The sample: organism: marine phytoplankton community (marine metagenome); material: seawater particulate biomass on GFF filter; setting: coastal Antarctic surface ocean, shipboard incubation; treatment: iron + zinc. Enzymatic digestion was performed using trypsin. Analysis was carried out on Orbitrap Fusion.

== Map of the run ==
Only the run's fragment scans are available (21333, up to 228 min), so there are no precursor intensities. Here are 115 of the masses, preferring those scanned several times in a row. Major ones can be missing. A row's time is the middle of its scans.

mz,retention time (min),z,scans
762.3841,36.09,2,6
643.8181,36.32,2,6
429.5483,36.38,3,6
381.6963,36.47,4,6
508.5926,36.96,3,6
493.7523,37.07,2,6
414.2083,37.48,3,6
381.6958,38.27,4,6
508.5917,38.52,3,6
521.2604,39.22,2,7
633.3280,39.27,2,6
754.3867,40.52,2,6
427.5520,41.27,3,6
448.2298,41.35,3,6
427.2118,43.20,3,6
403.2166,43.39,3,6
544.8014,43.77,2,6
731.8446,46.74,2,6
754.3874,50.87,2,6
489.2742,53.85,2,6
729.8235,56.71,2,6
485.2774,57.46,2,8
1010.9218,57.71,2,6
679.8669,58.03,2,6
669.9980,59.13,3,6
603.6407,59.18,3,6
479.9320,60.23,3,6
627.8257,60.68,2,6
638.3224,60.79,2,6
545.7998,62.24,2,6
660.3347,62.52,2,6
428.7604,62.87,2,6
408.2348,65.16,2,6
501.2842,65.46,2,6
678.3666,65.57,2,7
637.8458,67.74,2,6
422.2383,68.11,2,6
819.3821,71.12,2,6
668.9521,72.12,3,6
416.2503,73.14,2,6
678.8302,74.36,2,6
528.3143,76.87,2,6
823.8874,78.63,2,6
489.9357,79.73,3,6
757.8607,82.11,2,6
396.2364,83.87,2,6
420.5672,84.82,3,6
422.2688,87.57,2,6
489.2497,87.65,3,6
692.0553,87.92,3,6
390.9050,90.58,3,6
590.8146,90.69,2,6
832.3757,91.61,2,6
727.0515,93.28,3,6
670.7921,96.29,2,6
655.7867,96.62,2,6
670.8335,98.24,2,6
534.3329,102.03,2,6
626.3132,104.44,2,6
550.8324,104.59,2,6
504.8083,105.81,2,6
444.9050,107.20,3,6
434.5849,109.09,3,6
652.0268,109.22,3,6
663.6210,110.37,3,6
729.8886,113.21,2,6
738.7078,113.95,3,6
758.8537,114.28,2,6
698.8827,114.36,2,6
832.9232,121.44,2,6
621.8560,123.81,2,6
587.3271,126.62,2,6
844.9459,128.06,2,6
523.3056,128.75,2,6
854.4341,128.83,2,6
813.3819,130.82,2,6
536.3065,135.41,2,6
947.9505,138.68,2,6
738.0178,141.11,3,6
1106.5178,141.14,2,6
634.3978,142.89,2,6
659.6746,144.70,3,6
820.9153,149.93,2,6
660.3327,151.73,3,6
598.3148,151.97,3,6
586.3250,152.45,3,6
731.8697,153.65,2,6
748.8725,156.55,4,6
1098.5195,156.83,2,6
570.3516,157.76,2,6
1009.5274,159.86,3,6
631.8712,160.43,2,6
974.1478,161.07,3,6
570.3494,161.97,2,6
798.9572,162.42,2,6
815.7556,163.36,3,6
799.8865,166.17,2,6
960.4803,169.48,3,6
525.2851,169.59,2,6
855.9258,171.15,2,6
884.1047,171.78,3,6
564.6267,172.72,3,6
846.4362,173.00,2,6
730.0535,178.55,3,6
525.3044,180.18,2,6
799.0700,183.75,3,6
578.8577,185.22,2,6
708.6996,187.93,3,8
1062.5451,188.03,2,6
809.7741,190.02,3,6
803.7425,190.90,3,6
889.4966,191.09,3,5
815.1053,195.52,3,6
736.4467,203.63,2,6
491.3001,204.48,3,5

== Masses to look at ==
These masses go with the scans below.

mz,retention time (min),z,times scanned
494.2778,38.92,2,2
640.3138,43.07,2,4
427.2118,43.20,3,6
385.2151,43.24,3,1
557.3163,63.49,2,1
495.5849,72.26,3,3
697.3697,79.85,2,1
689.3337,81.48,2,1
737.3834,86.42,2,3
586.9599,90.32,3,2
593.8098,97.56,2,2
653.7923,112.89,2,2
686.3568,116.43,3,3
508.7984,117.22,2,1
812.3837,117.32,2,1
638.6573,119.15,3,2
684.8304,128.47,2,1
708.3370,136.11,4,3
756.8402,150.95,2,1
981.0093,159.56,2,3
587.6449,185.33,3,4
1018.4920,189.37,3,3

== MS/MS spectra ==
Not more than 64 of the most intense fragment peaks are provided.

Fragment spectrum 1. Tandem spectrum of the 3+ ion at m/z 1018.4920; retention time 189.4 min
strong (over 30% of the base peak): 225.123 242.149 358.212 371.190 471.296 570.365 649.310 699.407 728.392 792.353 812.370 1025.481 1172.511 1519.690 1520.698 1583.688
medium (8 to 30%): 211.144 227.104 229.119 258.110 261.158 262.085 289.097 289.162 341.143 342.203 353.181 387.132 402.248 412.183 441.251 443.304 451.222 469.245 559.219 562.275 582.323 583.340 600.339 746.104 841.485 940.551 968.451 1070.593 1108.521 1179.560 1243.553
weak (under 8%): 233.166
Labelled peaks: 211.144 -> int(PI), 225.123 -> b2-NH3, 227.104 -> int(EP), 229.119 -> int(VE), 233.166 -> int(IF-CO), 242.149 -> b2, 258.110 -> int(QE), 261.158 -> int(IF), 262.085 -> int(M[Oxidation]GG), 289.097 -> int(QC[Carbamidomethyl]), 289.162 -> y2, 341.143 -> int(PEN), 342.203 -> int(LVE), 353.181 -> b3-H2O, 358.212 -> int(PIF), 371.190 -> b3, 387.132 -> int(C[Carbamidomethyl]PE), 402.248 -> y3, 412.183 -> int(PENA), 451.222 -> b4-NH3, 471.296 -> int(PIFL), 559.219 -> int(PENAM[Oxidation]), 562.275 -> y4, 570.365 -> int(PIFLV), 649.310 -> y5, 699.407 -> int(PIFLVE), 728.392 -> b6, 792.353 -> y14++, 812.370 -> y6, 841.485 -> b7, 940.551 -> b8, 968.451 -> y8, 1025.481 -> y9, 1108.521 -> y10-CH4SO, 1172.511 -> y10, 1179.560 -> y11-CH4SO, 1243.553 -> y11, 1519.690 -> y14-CH4SO, 1520.698 -> y14-CH4SO M+1, 1583.688 -> y14
Best hit: LQEPIFLVEIQC[Carbamidomethyl]PENAM[Oxidation]GGVYSC[Carbamidomethyl]LNR
Confidence: confident, 99%

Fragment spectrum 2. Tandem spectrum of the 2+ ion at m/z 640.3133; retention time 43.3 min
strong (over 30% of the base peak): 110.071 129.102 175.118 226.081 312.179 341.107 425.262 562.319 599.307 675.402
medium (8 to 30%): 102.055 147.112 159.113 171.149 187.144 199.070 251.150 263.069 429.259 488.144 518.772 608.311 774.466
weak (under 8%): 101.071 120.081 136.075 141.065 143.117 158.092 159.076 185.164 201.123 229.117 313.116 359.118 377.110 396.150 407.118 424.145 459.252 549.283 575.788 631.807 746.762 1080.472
Labelled peaks: 102.055 -> a1, 110.071 -> immonium H, 158.092 -> y1-NH3, 175.118 -> y1, 226.081 -> b2-H2O, 251.150 -> int(LH), 263.069 -> int(DM[Oxidation]), 312.179 -> y2, 341.107 -> b3-H2O, 359.118 -> b3, 377.110 -> int(NDM[Oxidation]), 425.262 -> y3, 488.144 -> b4-H2O, 518.772 -> y8++, 562.319 -> y4, 575.788 -> y9++, 608.311 -> p-CH4SO++, 631.807 -> p-NH3++, 675.402 -> y5, 774.466 -> y6
Best hit: ENDM[Oxidation]VLHLHR
Confidence: leaning, 75%

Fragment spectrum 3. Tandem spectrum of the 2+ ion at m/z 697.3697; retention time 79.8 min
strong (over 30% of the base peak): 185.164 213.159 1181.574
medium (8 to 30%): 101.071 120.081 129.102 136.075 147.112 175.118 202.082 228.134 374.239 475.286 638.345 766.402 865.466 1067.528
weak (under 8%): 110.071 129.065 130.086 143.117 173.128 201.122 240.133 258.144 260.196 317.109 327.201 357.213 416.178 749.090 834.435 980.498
Labelled peaks: 101.071 -> immonium Q, 129.102 -> y1-H2O, 130.086 -> y1-NH3, 136.075 -> immonium Y, 147.112 -> y1, 185.164 -> a2, 202.082 -> int(NS), 213.159 -> b2, 228.134 -> int(LN), 260.196 -> y2, 317.109 -> int(NSD), 327.201 -> b3, 357.213 -> y3-NH3, 374.239 -> y3, 416.178 -> int(NSDV), 475.286 -> y4, 638.345 -> y5, 766.402 -> y6, 865.466 -> y7, 980.498 -> y8, 1067.528 -> y9, 1181.574 -> y10
Best hit: VLNSDVQYTNLK
Confidence: confident, 99%

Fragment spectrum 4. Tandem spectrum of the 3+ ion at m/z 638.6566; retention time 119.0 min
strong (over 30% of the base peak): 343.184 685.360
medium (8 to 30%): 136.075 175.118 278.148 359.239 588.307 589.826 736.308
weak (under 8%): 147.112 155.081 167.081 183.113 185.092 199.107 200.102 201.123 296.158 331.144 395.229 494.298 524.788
Labelled peaks: 136.075 -> immonium Y, 155.081 -> int(PG), 175.118 -> y1, 183.113 -> int(TV-H2O), 199.107 -> int(PT), 201.123 -> int(TV), 278.148 -> int(PPT-H2O), 296.158 -> int(PPT), 331.144 -> b3, 343.184 -> y7++, 359.239 -> y3, 395.229 -> int(PPTV), 494.298 -> int(PPTVV), 588.307 -> y6, 589.826 -> y12++, 685.360 -> y7, 736.308 -> b6
Best hit: C[Carbamidomethyl]GINYQPPTVVPGGDLAR
Confidence: fairly confident, 90%

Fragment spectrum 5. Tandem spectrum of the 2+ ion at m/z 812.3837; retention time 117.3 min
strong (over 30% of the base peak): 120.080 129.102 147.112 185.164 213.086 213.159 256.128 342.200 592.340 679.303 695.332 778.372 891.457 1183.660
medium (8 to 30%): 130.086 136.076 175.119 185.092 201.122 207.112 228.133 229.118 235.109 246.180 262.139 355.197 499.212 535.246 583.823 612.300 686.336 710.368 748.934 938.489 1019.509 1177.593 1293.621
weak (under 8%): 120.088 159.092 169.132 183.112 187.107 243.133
Labelled peaks: 120.080 -> immonium F, 129.102 -> y1-H2O, 130.086 -> y1-NH3, 147.112 -> y1, 159.092 -> immonium W, 207.112 -> a2, 235.109 -> b2, 262.139 -> y2, 499.212 -> int(PDGTQ), 535.246 -> y4, 612.300 -> int(PDGTQI), 679.303 -> y6, 686.336 -> y13-H2O++, 695.332 -> y13++, 778.372 -> y7, 891.457 -> y8, 1019.509 -> y9, 1177.593 -> y11
Best hit: FSPDGTQIVSGSWDK
Confidence: confident, 99%

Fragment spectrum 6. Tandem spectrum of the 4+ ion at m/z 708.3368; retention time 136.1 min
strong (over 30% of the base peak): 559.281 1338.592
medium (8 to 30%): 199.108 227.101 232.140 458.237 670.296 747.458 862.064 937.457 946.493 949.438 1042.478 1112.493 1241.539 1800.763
Labelled peaks: 199.108 -> int(TP), 227.101 -> int(PE), 232.140 -> y2, 458.237 -> y4, 559.281 -> y5, 949.438 -> y9, 1112.493 -> y10, 1241.539 -> y11, 1338.592 -> y12
Best hit: ALAGVDGVFHM[Oxidation]AAVHPEYGFADTPEGR
Confidence: fairly confident, 90%

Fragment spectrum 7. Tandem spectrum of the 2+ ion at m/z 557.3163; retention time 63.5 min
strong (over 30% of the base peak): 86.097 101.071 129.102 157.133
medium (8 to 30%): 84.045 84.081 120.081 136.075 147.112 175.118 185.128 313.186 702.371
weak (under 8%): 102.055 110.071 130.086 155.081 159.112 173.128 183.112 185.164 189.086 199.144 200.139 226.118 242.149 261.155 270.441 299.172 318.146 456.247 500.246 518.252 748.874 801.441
Labelled peaks: 84.045 -> immonium E-H2O, 84.081 -> immonium K-NH3, 86.097 -> immonium L/I, 101.071 -> immonium Q, 102.055 -> immonium E, 129.102 -> y1-H2O, 130.086 -> y1-NH3, 147.112 -> y1, 157.133 -> a2, 185.128 -> b2, 242.149 -> int(LQ), 261.155 -> y2, 299.172 -> int(QVA), 313.186 -> b3, 456.247 -> y8-H2O++, 500.246 -> y4-H2O, 518.252 -> y4, 702.371 -> y6, 801.441 -> y7
Best hit: ALQVALEQNK
Confidence: fairly confident, 90%

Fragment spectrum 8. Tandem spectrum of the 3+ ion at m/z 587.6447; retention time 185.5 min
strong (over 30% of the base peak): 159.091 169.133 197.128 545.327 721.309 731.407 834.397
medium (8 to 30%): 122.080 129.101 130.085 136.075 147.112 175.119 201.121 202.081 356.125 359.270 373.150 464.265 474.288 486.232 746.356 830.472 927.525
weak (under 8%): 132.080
Labelled peaks: 129.101 -> y1-H2O, 130.085 -> y1-NH3, 147.112 -> y1, 159.091 -> immonium W, 169.133 -> int(PV-CO), 197.128 -> int(PV), 202.081 -> b2, 373.150 -> int(WAD), 464.265 -> y8++, 474.288 -> y4, 486.232 -> int(WADL), 545.327 -> y5, 721.309 -> b6, 731.407 -> y6, 830.472 -> y7, 834.397 -> b7, 927.525 -> y8
Best hit: NSDKFELPVWADLVK
Confidence: confident, 99%

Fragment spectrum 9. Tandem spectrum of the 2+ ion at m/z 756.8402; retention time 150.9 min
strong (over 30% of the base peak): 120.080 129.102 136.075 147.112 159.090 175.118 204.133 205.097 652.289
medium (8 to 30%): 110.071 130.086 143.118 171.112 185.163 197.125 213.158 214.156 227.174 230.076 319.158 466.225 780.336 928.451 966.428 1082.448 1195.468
Labelled peaks: 120.080 -> immonium F, 129.102 -> y1-H2O, 130.086 -> y1-NH3, 143.118 -> int(GL-CO), 147.112 -> y1, 159.090 -> immonium W, 171.112 -> int(GL), 204.133 -> y2, 205.097 -> b2, 230.076 -> int(ND), 319.158 -> y3, 466.225 -> y4, 652.289 -> y6, 966.428 -> y8
Best hit: FGLNDWQGEFDGK
Confidence: confident, 99%

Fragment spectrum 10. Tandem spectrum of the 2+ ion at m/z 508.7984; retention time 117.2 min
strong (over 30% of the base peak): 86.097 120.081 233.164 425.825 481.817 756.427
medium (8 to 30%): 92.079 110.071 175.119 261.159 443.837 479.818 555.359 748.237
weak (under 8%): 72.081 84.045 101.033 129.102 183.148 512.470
Labelled peaks: 84.045 -> immonium E-H2O, 86.097 -> immonium L/I, 120.081 -> immonium F, 129.102 -> y1-H2O, 233.164 -> a2, 261.159 -> b2, 756.427 -> b6
Best hit: IFPIRENK
Confidence: tentative, 40%

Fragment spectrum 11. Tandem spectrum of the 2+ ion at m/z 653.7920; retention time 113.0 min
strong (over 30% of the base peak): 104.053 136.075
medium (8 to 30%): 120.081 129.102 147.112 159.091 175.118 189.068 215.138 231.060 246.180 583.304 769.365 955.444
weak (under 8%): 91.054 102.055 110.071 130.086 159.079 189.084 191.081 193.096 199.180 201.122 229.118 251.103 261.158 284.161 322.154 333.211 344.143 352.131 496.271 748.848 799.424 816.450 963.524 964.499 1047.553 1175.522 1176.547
Labelled peaks: 104.053 -> immonium M, 129.102 -> y1-H2O, 130.086 -> y1-NH3, 136.075 -> immonium Y, 147.112 -> y1, 159.091 -> immonium W, 189.068 -> b2, 246.180 -> y2, 251.103 -> int(SY), 333.211 -> y3, 352.131 -> b3, 496.271 -> y4, 583.304 -> y5, 769.365 -> y7, 955.444 -> y8, 1175.522 -> y10
Best hit: MGYWDASYSVK
Confidence: leaning, 75%

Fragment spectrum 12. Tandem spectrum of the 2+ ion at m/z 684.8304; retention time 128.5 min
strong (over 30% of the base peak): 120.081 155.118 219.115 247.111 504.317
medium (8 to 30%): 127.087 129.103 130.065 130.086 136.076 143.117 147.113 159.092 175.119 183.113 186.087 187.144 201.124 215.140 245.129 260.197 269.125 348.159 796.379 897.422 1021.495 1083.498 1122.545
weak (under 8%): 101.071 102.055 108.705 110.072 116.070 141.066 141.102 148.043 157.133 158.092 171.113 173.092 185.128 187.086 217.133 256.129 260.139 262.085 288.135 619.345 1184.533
Labelled peaks: 102.055 -> immonium E, 120.081 -> immonium F, 129.103 -> y1-H2O, 130.086 -> y1-NH3, 147.113 -> y1, 183.113 -> b2-CH4SO, 201.124 -> int(VT), 217.133 -> int(PF-CO), 219.115 -> a2, 245.129 -> int(PF), 247.111 -> b2, 260.197 -> y2, 262.085 -> int(TC[Carbamidomethyl]), 348.159 -> b3, 504.317 -> y4, 619.345 -> y5, 1021.495 -> y8, 1122.545 -> y9
Best hit: M[Oxidation]VTC[Carbamidomethyl]EIDPFLK
Confidence: confident, 99%

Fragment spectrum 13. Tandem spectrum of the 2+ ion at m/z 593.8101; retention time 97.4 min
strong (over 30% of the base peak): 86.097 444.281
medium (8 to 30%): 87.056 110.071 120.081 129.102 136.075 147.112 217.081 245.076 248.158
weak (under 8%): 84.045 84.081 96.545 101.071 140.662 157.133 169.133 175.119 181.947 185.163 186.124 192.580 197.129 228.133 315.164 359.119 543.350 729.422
Labelled peaks: 84.045 -> immonium E-H2O, 84.081 -> immonium K-NH3, 87.056 -> immonium N, 129.102 -> y1-H2O, 147.112 -> y1, 217.081 -> a2, 245.076 -> b2, 248.158 -> y2, 359.119 -> b3, 444.281 -> y4, 543.350 -> y5, 729.422 -> y6
Best hit: DENVWVPVTK
Confidence: confident, 99%

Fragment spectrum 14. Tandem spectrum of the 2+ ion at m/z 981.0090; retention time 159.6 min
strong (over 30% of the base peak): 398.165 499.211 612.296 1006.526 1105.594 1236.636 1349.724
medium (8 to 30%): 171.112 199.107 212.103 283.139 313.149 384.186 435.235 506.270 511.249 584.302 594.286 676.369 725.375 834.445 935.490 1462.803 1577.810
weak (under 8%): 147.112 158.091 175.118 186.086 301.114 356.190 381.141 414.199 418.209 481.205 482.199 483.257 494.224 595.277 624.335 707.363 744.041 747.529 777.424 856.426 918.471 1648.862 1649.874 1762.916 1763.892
Labelled peaks: 158.091 -> y1-NH3, 171.112 -> int(LG), 175.118 -> y1, 186.086 -> int(NA), 212.103 -> int(PN), 283.139 -> int(PNA), 381.141 -> b4-NH3, 384.186 -> int(PNAT), 398.165 -> b4, 418.209 -> y3-NH3, 435.235 -> y3, 481.205 -> b5-H2O, 499.211 -> b5, 506.270 -> y4, 584.302 -> a6, 594.286 -> b6-H2O, 595.277 -> b6-NH3, 612.296 -> b6, 676.369 -> y6, 707.363 -> b7-H2O, 725.375 -> b7, 777.424 -> y7, 834.445 -> y8, 856.426 -> b8, 918.471 -> y9-NH3, 935.490 -> y9, 1105.594 -> y11, 1236.636 -> y12, 1349.724 -> y13, 1462.803 -> y14
Best hit: DPNATIIMLGTGTGIAP[Oxidation]FR
Confidence: leaning, 75%

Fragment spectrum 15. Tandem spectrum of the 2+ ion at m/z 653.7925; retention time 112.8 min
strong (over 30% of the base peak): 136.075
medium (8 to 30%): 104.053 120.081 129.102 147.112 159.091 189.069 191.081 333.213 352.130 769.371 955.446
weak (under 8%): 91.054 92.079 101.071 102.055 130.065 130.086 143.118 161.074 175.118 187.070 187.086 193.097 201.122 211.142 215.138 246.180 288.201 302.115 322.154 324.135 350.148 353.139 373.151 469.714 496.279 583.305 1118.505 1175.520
Labelled peaks: 104.053 -> immonium M, 129.102 -> y1-H2O, 130.086 -> y1-NH3, 136.075 -> immonium Y, 147.112 -> y1, 159.091 -> immonium W, 161.074 -> a2, 187.070 -> int(DA), 189.069 -> b2, 246.180 -> y2, 302.115 -> int(WD), 322.154 -> int(YW-CO), 324.135 -> a3, 333.213 -> y3, 350.148 -> int(YW), 352.130 -> b3, 373.151 -> int(WDA), 469.714 -> y8-NH3++, 496.279 -> y4, 583.305 -> y5, 769.371 -> y7, 955.446 -> y8, 1118.505 -> y9, 1175.520 -> y10
Best hit: MGYWDASYSVK
Confidence: leaning, 75%

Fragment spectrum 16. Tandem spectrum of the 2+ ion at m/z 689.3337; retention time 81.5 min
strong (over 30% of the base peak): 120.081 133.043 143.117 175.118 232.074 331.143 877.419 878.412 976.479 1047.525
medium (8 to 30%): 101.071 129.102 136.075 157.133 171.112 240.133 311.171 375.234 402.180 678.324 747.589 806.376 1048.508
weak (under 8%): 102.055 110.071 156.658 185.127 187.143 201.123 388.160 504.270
Labelled peaks: 101.071 -> immonium Q, 102.055 -> immonium E, 133.043 -> immonium C(cam), 143.117 -> a2, 171.112 -> b2, 175.118 -> y1, 201.123 -> int(SL), 232.074 -> int(C[Carbamidomethyl]A), 331.143 -> b3, 375.234 -> y3, 402.180 -> b4, 504.270 -> y4, 678.324 -> y5, 806.376 -> y6, 877.419 -> y7, 976.479 -> y8, 1047.525 -> y9
Best hit: GLC[Carbamidomethyl]AVAQC[Propionamide]ESLR
Confidence: fairly confident, 90%

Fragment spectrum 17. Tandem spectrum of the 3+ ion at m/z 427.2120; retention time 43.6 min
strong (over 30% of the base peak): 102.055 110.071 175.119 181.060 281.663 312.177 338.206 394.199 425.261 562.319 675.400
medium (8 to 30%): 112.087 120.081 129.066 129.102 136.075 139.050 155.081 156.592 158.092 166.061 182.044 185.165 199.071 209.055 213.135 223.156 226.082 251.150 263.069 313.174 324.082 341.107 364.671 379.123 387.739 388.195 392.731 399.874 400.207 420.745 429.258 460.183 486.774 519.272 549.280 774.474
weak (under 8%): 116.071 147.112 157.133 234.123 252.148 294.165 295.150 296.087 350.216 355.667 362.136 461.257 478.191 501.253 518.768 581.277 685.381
Labelled peaks: 102.055 -> a1, 110.071 -> immonium H, 112.087 -> immonium R-NH3, 156.592 -> y2++, 158.092 -> y1-NH3, 175.119 -> y1, 213.135 -> y3++, 223.156 -> int(LH-CO), 226.082 -> b2-H2O, 251.150 -> int(LH), 263.069 -> int(DM[Oxidation]), 281.663 -> y4++, 294.165 -> y2-H2O, 295.150 -> y2-NH3, 312.177 -> y2, 338.206 -> y5++, 341.107 -> b3-H2O, 350.216 -> int(VLH), 362.136 -> int(DM[Oxidation]V), 387.739 -> y6++, 425.261 -> y3, 429.258 -> y7-CH4SO++, 461.257 -> y7++, 486.774 -> y8-CH4SO++, 518.768 -> y8++, 519.272 -> y8++ M+1, 562.319 -> y4, 675.400 -> y5, 774.474 -> y6
Best hit: ENDM[Oxidation]VLHLHR
Confidence: leaning, 75%

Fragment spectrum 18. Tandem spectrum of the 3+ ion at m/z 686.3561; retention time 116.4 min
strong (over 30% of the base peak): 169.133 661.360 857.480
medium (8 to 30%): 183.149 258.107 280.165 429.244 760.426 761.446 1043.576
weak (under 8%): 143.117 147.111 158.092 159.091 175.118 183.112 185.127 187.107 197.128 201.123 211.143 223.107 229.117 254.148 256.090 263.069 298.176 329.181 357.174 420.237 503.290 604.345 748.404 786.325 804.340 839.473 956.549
Labelled peaks: 158.092 -> y1-NH3, 169.133 -> int(VP-CO), 175.118 -> y1, 183.112 -> int(IS-H2O), 183.149 -> int(PI-CO), 187.107 -> int(VS), 197.128 -> int(VP), 201.123 -> int(IS), 211.143 -> int(PI), 229.117 -> int(EV), 254.148 -> int(PVG), 258.107 -> b3, 280.165 -> int(SPI-H2O), 298.176 -> int(SPI), 329.181 -> a4, 357.174 -> b4, 420.237 -> y9-H2O++, 429.244 -> y9++, 503.290 -> y5, 604.345 -> y6, 661.360 -> y7, 760.426 -> y8, 786.325 -> b9-H2O, 804.340 -> b9, 839.473 -> y9-H2O, 857.480 -> y9, 956.549 -> y10, 1043.576 -> y11
Best hit: GAEVSDTGSPISVPVGTGTLGR
Confidence: confident, 99%

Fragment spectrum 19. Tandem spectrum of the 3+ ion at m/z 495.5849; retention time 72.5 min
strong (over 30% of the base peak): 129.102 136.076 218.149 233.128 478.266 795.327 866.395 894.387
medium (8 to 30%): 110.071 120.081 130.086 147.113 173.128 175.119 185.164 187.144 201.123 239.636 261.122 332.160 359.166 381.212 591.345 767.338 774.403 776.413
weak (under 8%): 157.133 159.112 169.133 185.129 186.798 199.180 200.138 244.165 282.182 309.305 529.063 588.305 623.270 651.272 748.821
Labelled peaks: 129.102 -> y1-H2O, 130.086 -> y1-NH3, 136.076 -> immonium Y, 147.113 -> y1, 200.138 -> y2-H2O, 201.123 -> y2-NH3, 218.149 -> y2, 233.128 -> int(PY-CO), 239.636 -> y4++, 261.122 -> int(PY), 332.160 -> int(PYA), 359.166 -> b3, 381.212 -> y3, 478.266 -> y4, 591.345 -> y5, 651.272 -> b5, 795.327 -> b7, 866.395 -> a8, 894.387 -> b8
Best hit: SDRYESGVIPYAK
Confidence: confident, 99%

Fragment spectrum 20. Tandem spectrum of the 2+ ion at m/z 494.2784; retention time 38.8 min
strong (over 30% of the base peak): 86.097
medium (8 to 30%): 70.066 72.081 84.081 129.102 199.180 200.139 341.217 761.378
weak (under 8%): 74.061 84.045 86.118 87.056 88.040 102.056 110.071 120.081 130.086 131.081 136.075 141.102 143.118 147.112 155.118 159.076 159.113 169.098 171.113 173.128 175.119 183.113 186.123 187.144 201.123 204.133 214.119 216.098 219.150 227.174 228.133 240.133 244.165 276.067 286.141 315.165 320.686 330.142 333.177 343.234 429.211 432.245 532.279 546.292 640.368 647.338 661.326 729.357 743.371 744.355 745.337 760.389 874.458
Labelled peaks: 72.081 -> immonium V, 74.061 -> immonium T, 84.045 -> immonium E-H2O, 84.081 -> immonium K-NH3, 86.097 -> immonium L/I, 87.056 -> immonium N, 102.056 -> immonium E, 129.102 -> y1-H2O, 130.086 -> y1-NH3, 147.112 -> y1, 186.123 -> y2-H2O, 199.180 -> a2, 200.139 -> int(LN-CO), 204.133 -> y2, 214.119 -> int(NV), 216.098 -> int(NT), 227.174 -> b2, 228.133 -> int(LN), 286.141 -> int(VEG), 315.165 -> y3-H2O, 330.142 -> int(NTN), 333.177 -> y3, 341.217 -> b3, 429.211 -> int(NTNV), 432.245 -> y4, 546.292 -> y5, 647.338 -> y6, 743.371 -> y7-H2O, 744.355 -> y7-NH3, 761.378 -> y7, 874.458 -> y8
Best hit: ILNTNVEGK
Confidence: confident, 99%

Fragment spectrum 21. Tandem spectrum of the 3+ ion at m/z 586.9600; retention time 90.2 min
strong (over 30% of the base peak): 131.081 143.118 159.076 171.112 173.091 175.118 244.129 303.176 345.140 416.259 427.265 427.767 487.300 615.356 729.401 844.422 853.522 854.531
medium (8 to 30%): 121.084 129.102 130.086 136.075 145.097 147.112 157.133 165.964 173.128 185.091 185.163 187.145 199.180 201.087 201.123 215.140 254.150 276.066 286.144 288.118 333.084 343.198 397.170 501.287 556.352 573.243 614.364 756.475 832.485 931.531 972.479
Labelled peaks: 131.081 -> a2, 143.118 -> int(GI-CO), 159.076 -> b2, 171.112 -> int(GI), 173.091 -> int(AE-CO), 175.118 -> y1, 187.145 -> int(LT-CO), 201.087 -> int(AE), 215.140 -> int(LT), 288.118 -> b3, 303.176 -> y2, 343.198 -> int(LTQ), 345.140 -> b4, 416.259 -> y3, 487.300 -> y4, 573.243 -> b6, 615.356 -> y5, 729.401 -> y6, 844.422 -> y7, 972.479 -> y8
Best hit: SAEGIDLTQDNQALQR
Confidence: confident, 99%

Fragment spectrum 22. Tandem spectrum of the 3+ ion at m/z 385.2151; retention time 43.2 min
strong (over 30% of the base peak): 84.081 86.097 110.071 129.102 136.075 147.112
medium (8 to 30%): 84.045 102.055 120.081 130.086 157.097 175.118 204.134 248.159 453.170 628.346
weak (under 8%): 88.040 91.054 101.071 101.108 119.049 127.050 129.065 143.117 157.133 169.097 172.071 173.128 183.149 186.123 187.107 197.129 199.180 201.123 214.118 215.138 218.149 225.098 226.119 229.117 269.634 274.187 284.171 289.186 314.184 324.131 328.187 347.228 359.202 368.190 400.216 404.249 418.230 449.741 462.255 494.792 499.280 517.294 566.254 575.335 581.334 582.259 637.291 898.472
Labelled peaks: 84.081 -> immonium K-NH3, 86.097 -> immonium L/I, 101.108 -> immonium K, 110.071 -> immonium H, 129.102 -> a2, 130.086 -> y1-NH3, 147.112 -> y1, 157.097 -> b2, 172.071 -> int(GN), 173.128 -> int(SI-CO), 186.123 -> y2-H2O, 187.107 -> y2-NH3, 201.123 -> int(SI), 204.134 -> y2, 214.118 -> int(NV), 225.098 -> int(SH), 404.249 -> y4, 449.741 -> y9++, 499.280 -> y10++, 628.346 -> y6, 898.472 -> y9
Best hit: VGVGNVSHSIGK
Confidence: confident, 99%

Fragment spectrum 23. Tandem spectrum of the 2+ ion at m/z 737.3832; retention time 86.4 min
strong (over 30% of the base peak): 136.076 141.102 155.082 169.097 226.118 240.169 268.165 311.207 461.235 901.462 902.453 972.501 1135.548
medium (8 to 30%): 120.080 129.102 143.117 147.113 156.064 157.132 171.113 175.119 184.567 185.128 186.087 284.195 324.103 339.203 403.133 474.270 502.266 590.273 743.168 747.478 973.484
Labelled peaks: 129.102 -> y1-H2O, 136.076 -> immonium Y, 141.102 -> a2, 143.117 -> int(GI-CO), 147.113 -> y1, 155.082 -> int(PG), 169.097 -> b2, 171.113 -> int(GI), 186.087 -> int(GQ), 226.118 -> b3, 268.165 -> int(PGI), 311.207 -> a4, 339.203 -> b4, 461.235 -> y4, 474.270 -> a5, 502.266 -> b5, 590.273 -> y5, 901.462 -> y8, 972.501 -> y9, 1135.548 -> y10
Best hit: APGIYAPTIEGQEK
Confidence: confident, 99%

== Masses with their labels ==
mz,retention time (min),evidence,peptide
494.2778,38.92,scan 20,ILNTNVEGK
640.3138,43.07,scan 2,ENDM[Oxidation]VLHLHR (uncertain)
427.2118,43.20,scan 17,ENDM[Oxidation]VLHLHR (uncertain)
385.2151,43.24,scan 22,VGVGNVSHSIGK
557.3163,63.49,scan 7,ALQVALEQNK
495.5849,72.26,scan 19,SDRYESGVIPYAK
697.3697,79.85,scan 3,VLNSDVQYTNLK
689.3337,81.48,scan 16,GLC[Carbamidomethyl]AVAQC[Propionamide]ESLR
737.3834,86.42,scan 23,APGIYAPTIEGQEK
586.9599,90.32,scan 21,SAEGIDLTQDNQALQR
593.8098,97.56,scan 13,DENVWVPVTK
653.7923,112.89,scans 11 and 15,MGYWDASYSVK (uncertain)
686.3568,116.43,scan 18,GAEVSDTGSPISVPVGTGTLGR
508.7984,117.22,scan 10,IFPIRENK (only a guess)
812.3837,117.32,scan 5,FSPDGTQIVSGSWDK
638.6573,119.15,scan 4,C[Carbamidomethyl]GINYQPPTVVPGGDLAR
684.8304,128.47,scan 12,M[Oxidation]VTC[Carbamidomethyl]EIDPFLK
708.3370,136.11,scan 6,ALAGVDGVFHM[Oxidation]AAVHPEYGFADTPEGR
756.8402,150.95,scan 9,FGLNDWQGEFDGK
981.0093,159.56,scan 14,DPNATIIMLGTGTGIAP[Oxidation]FR (uncertain)
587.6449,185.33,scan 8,NSDKFELPVWADLVK
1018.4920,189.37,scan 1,LQEPIFLVEIQC[Carbamidomethyl]PENAM[Oxidation]GGVYSC[Carbamidomethyl]LNR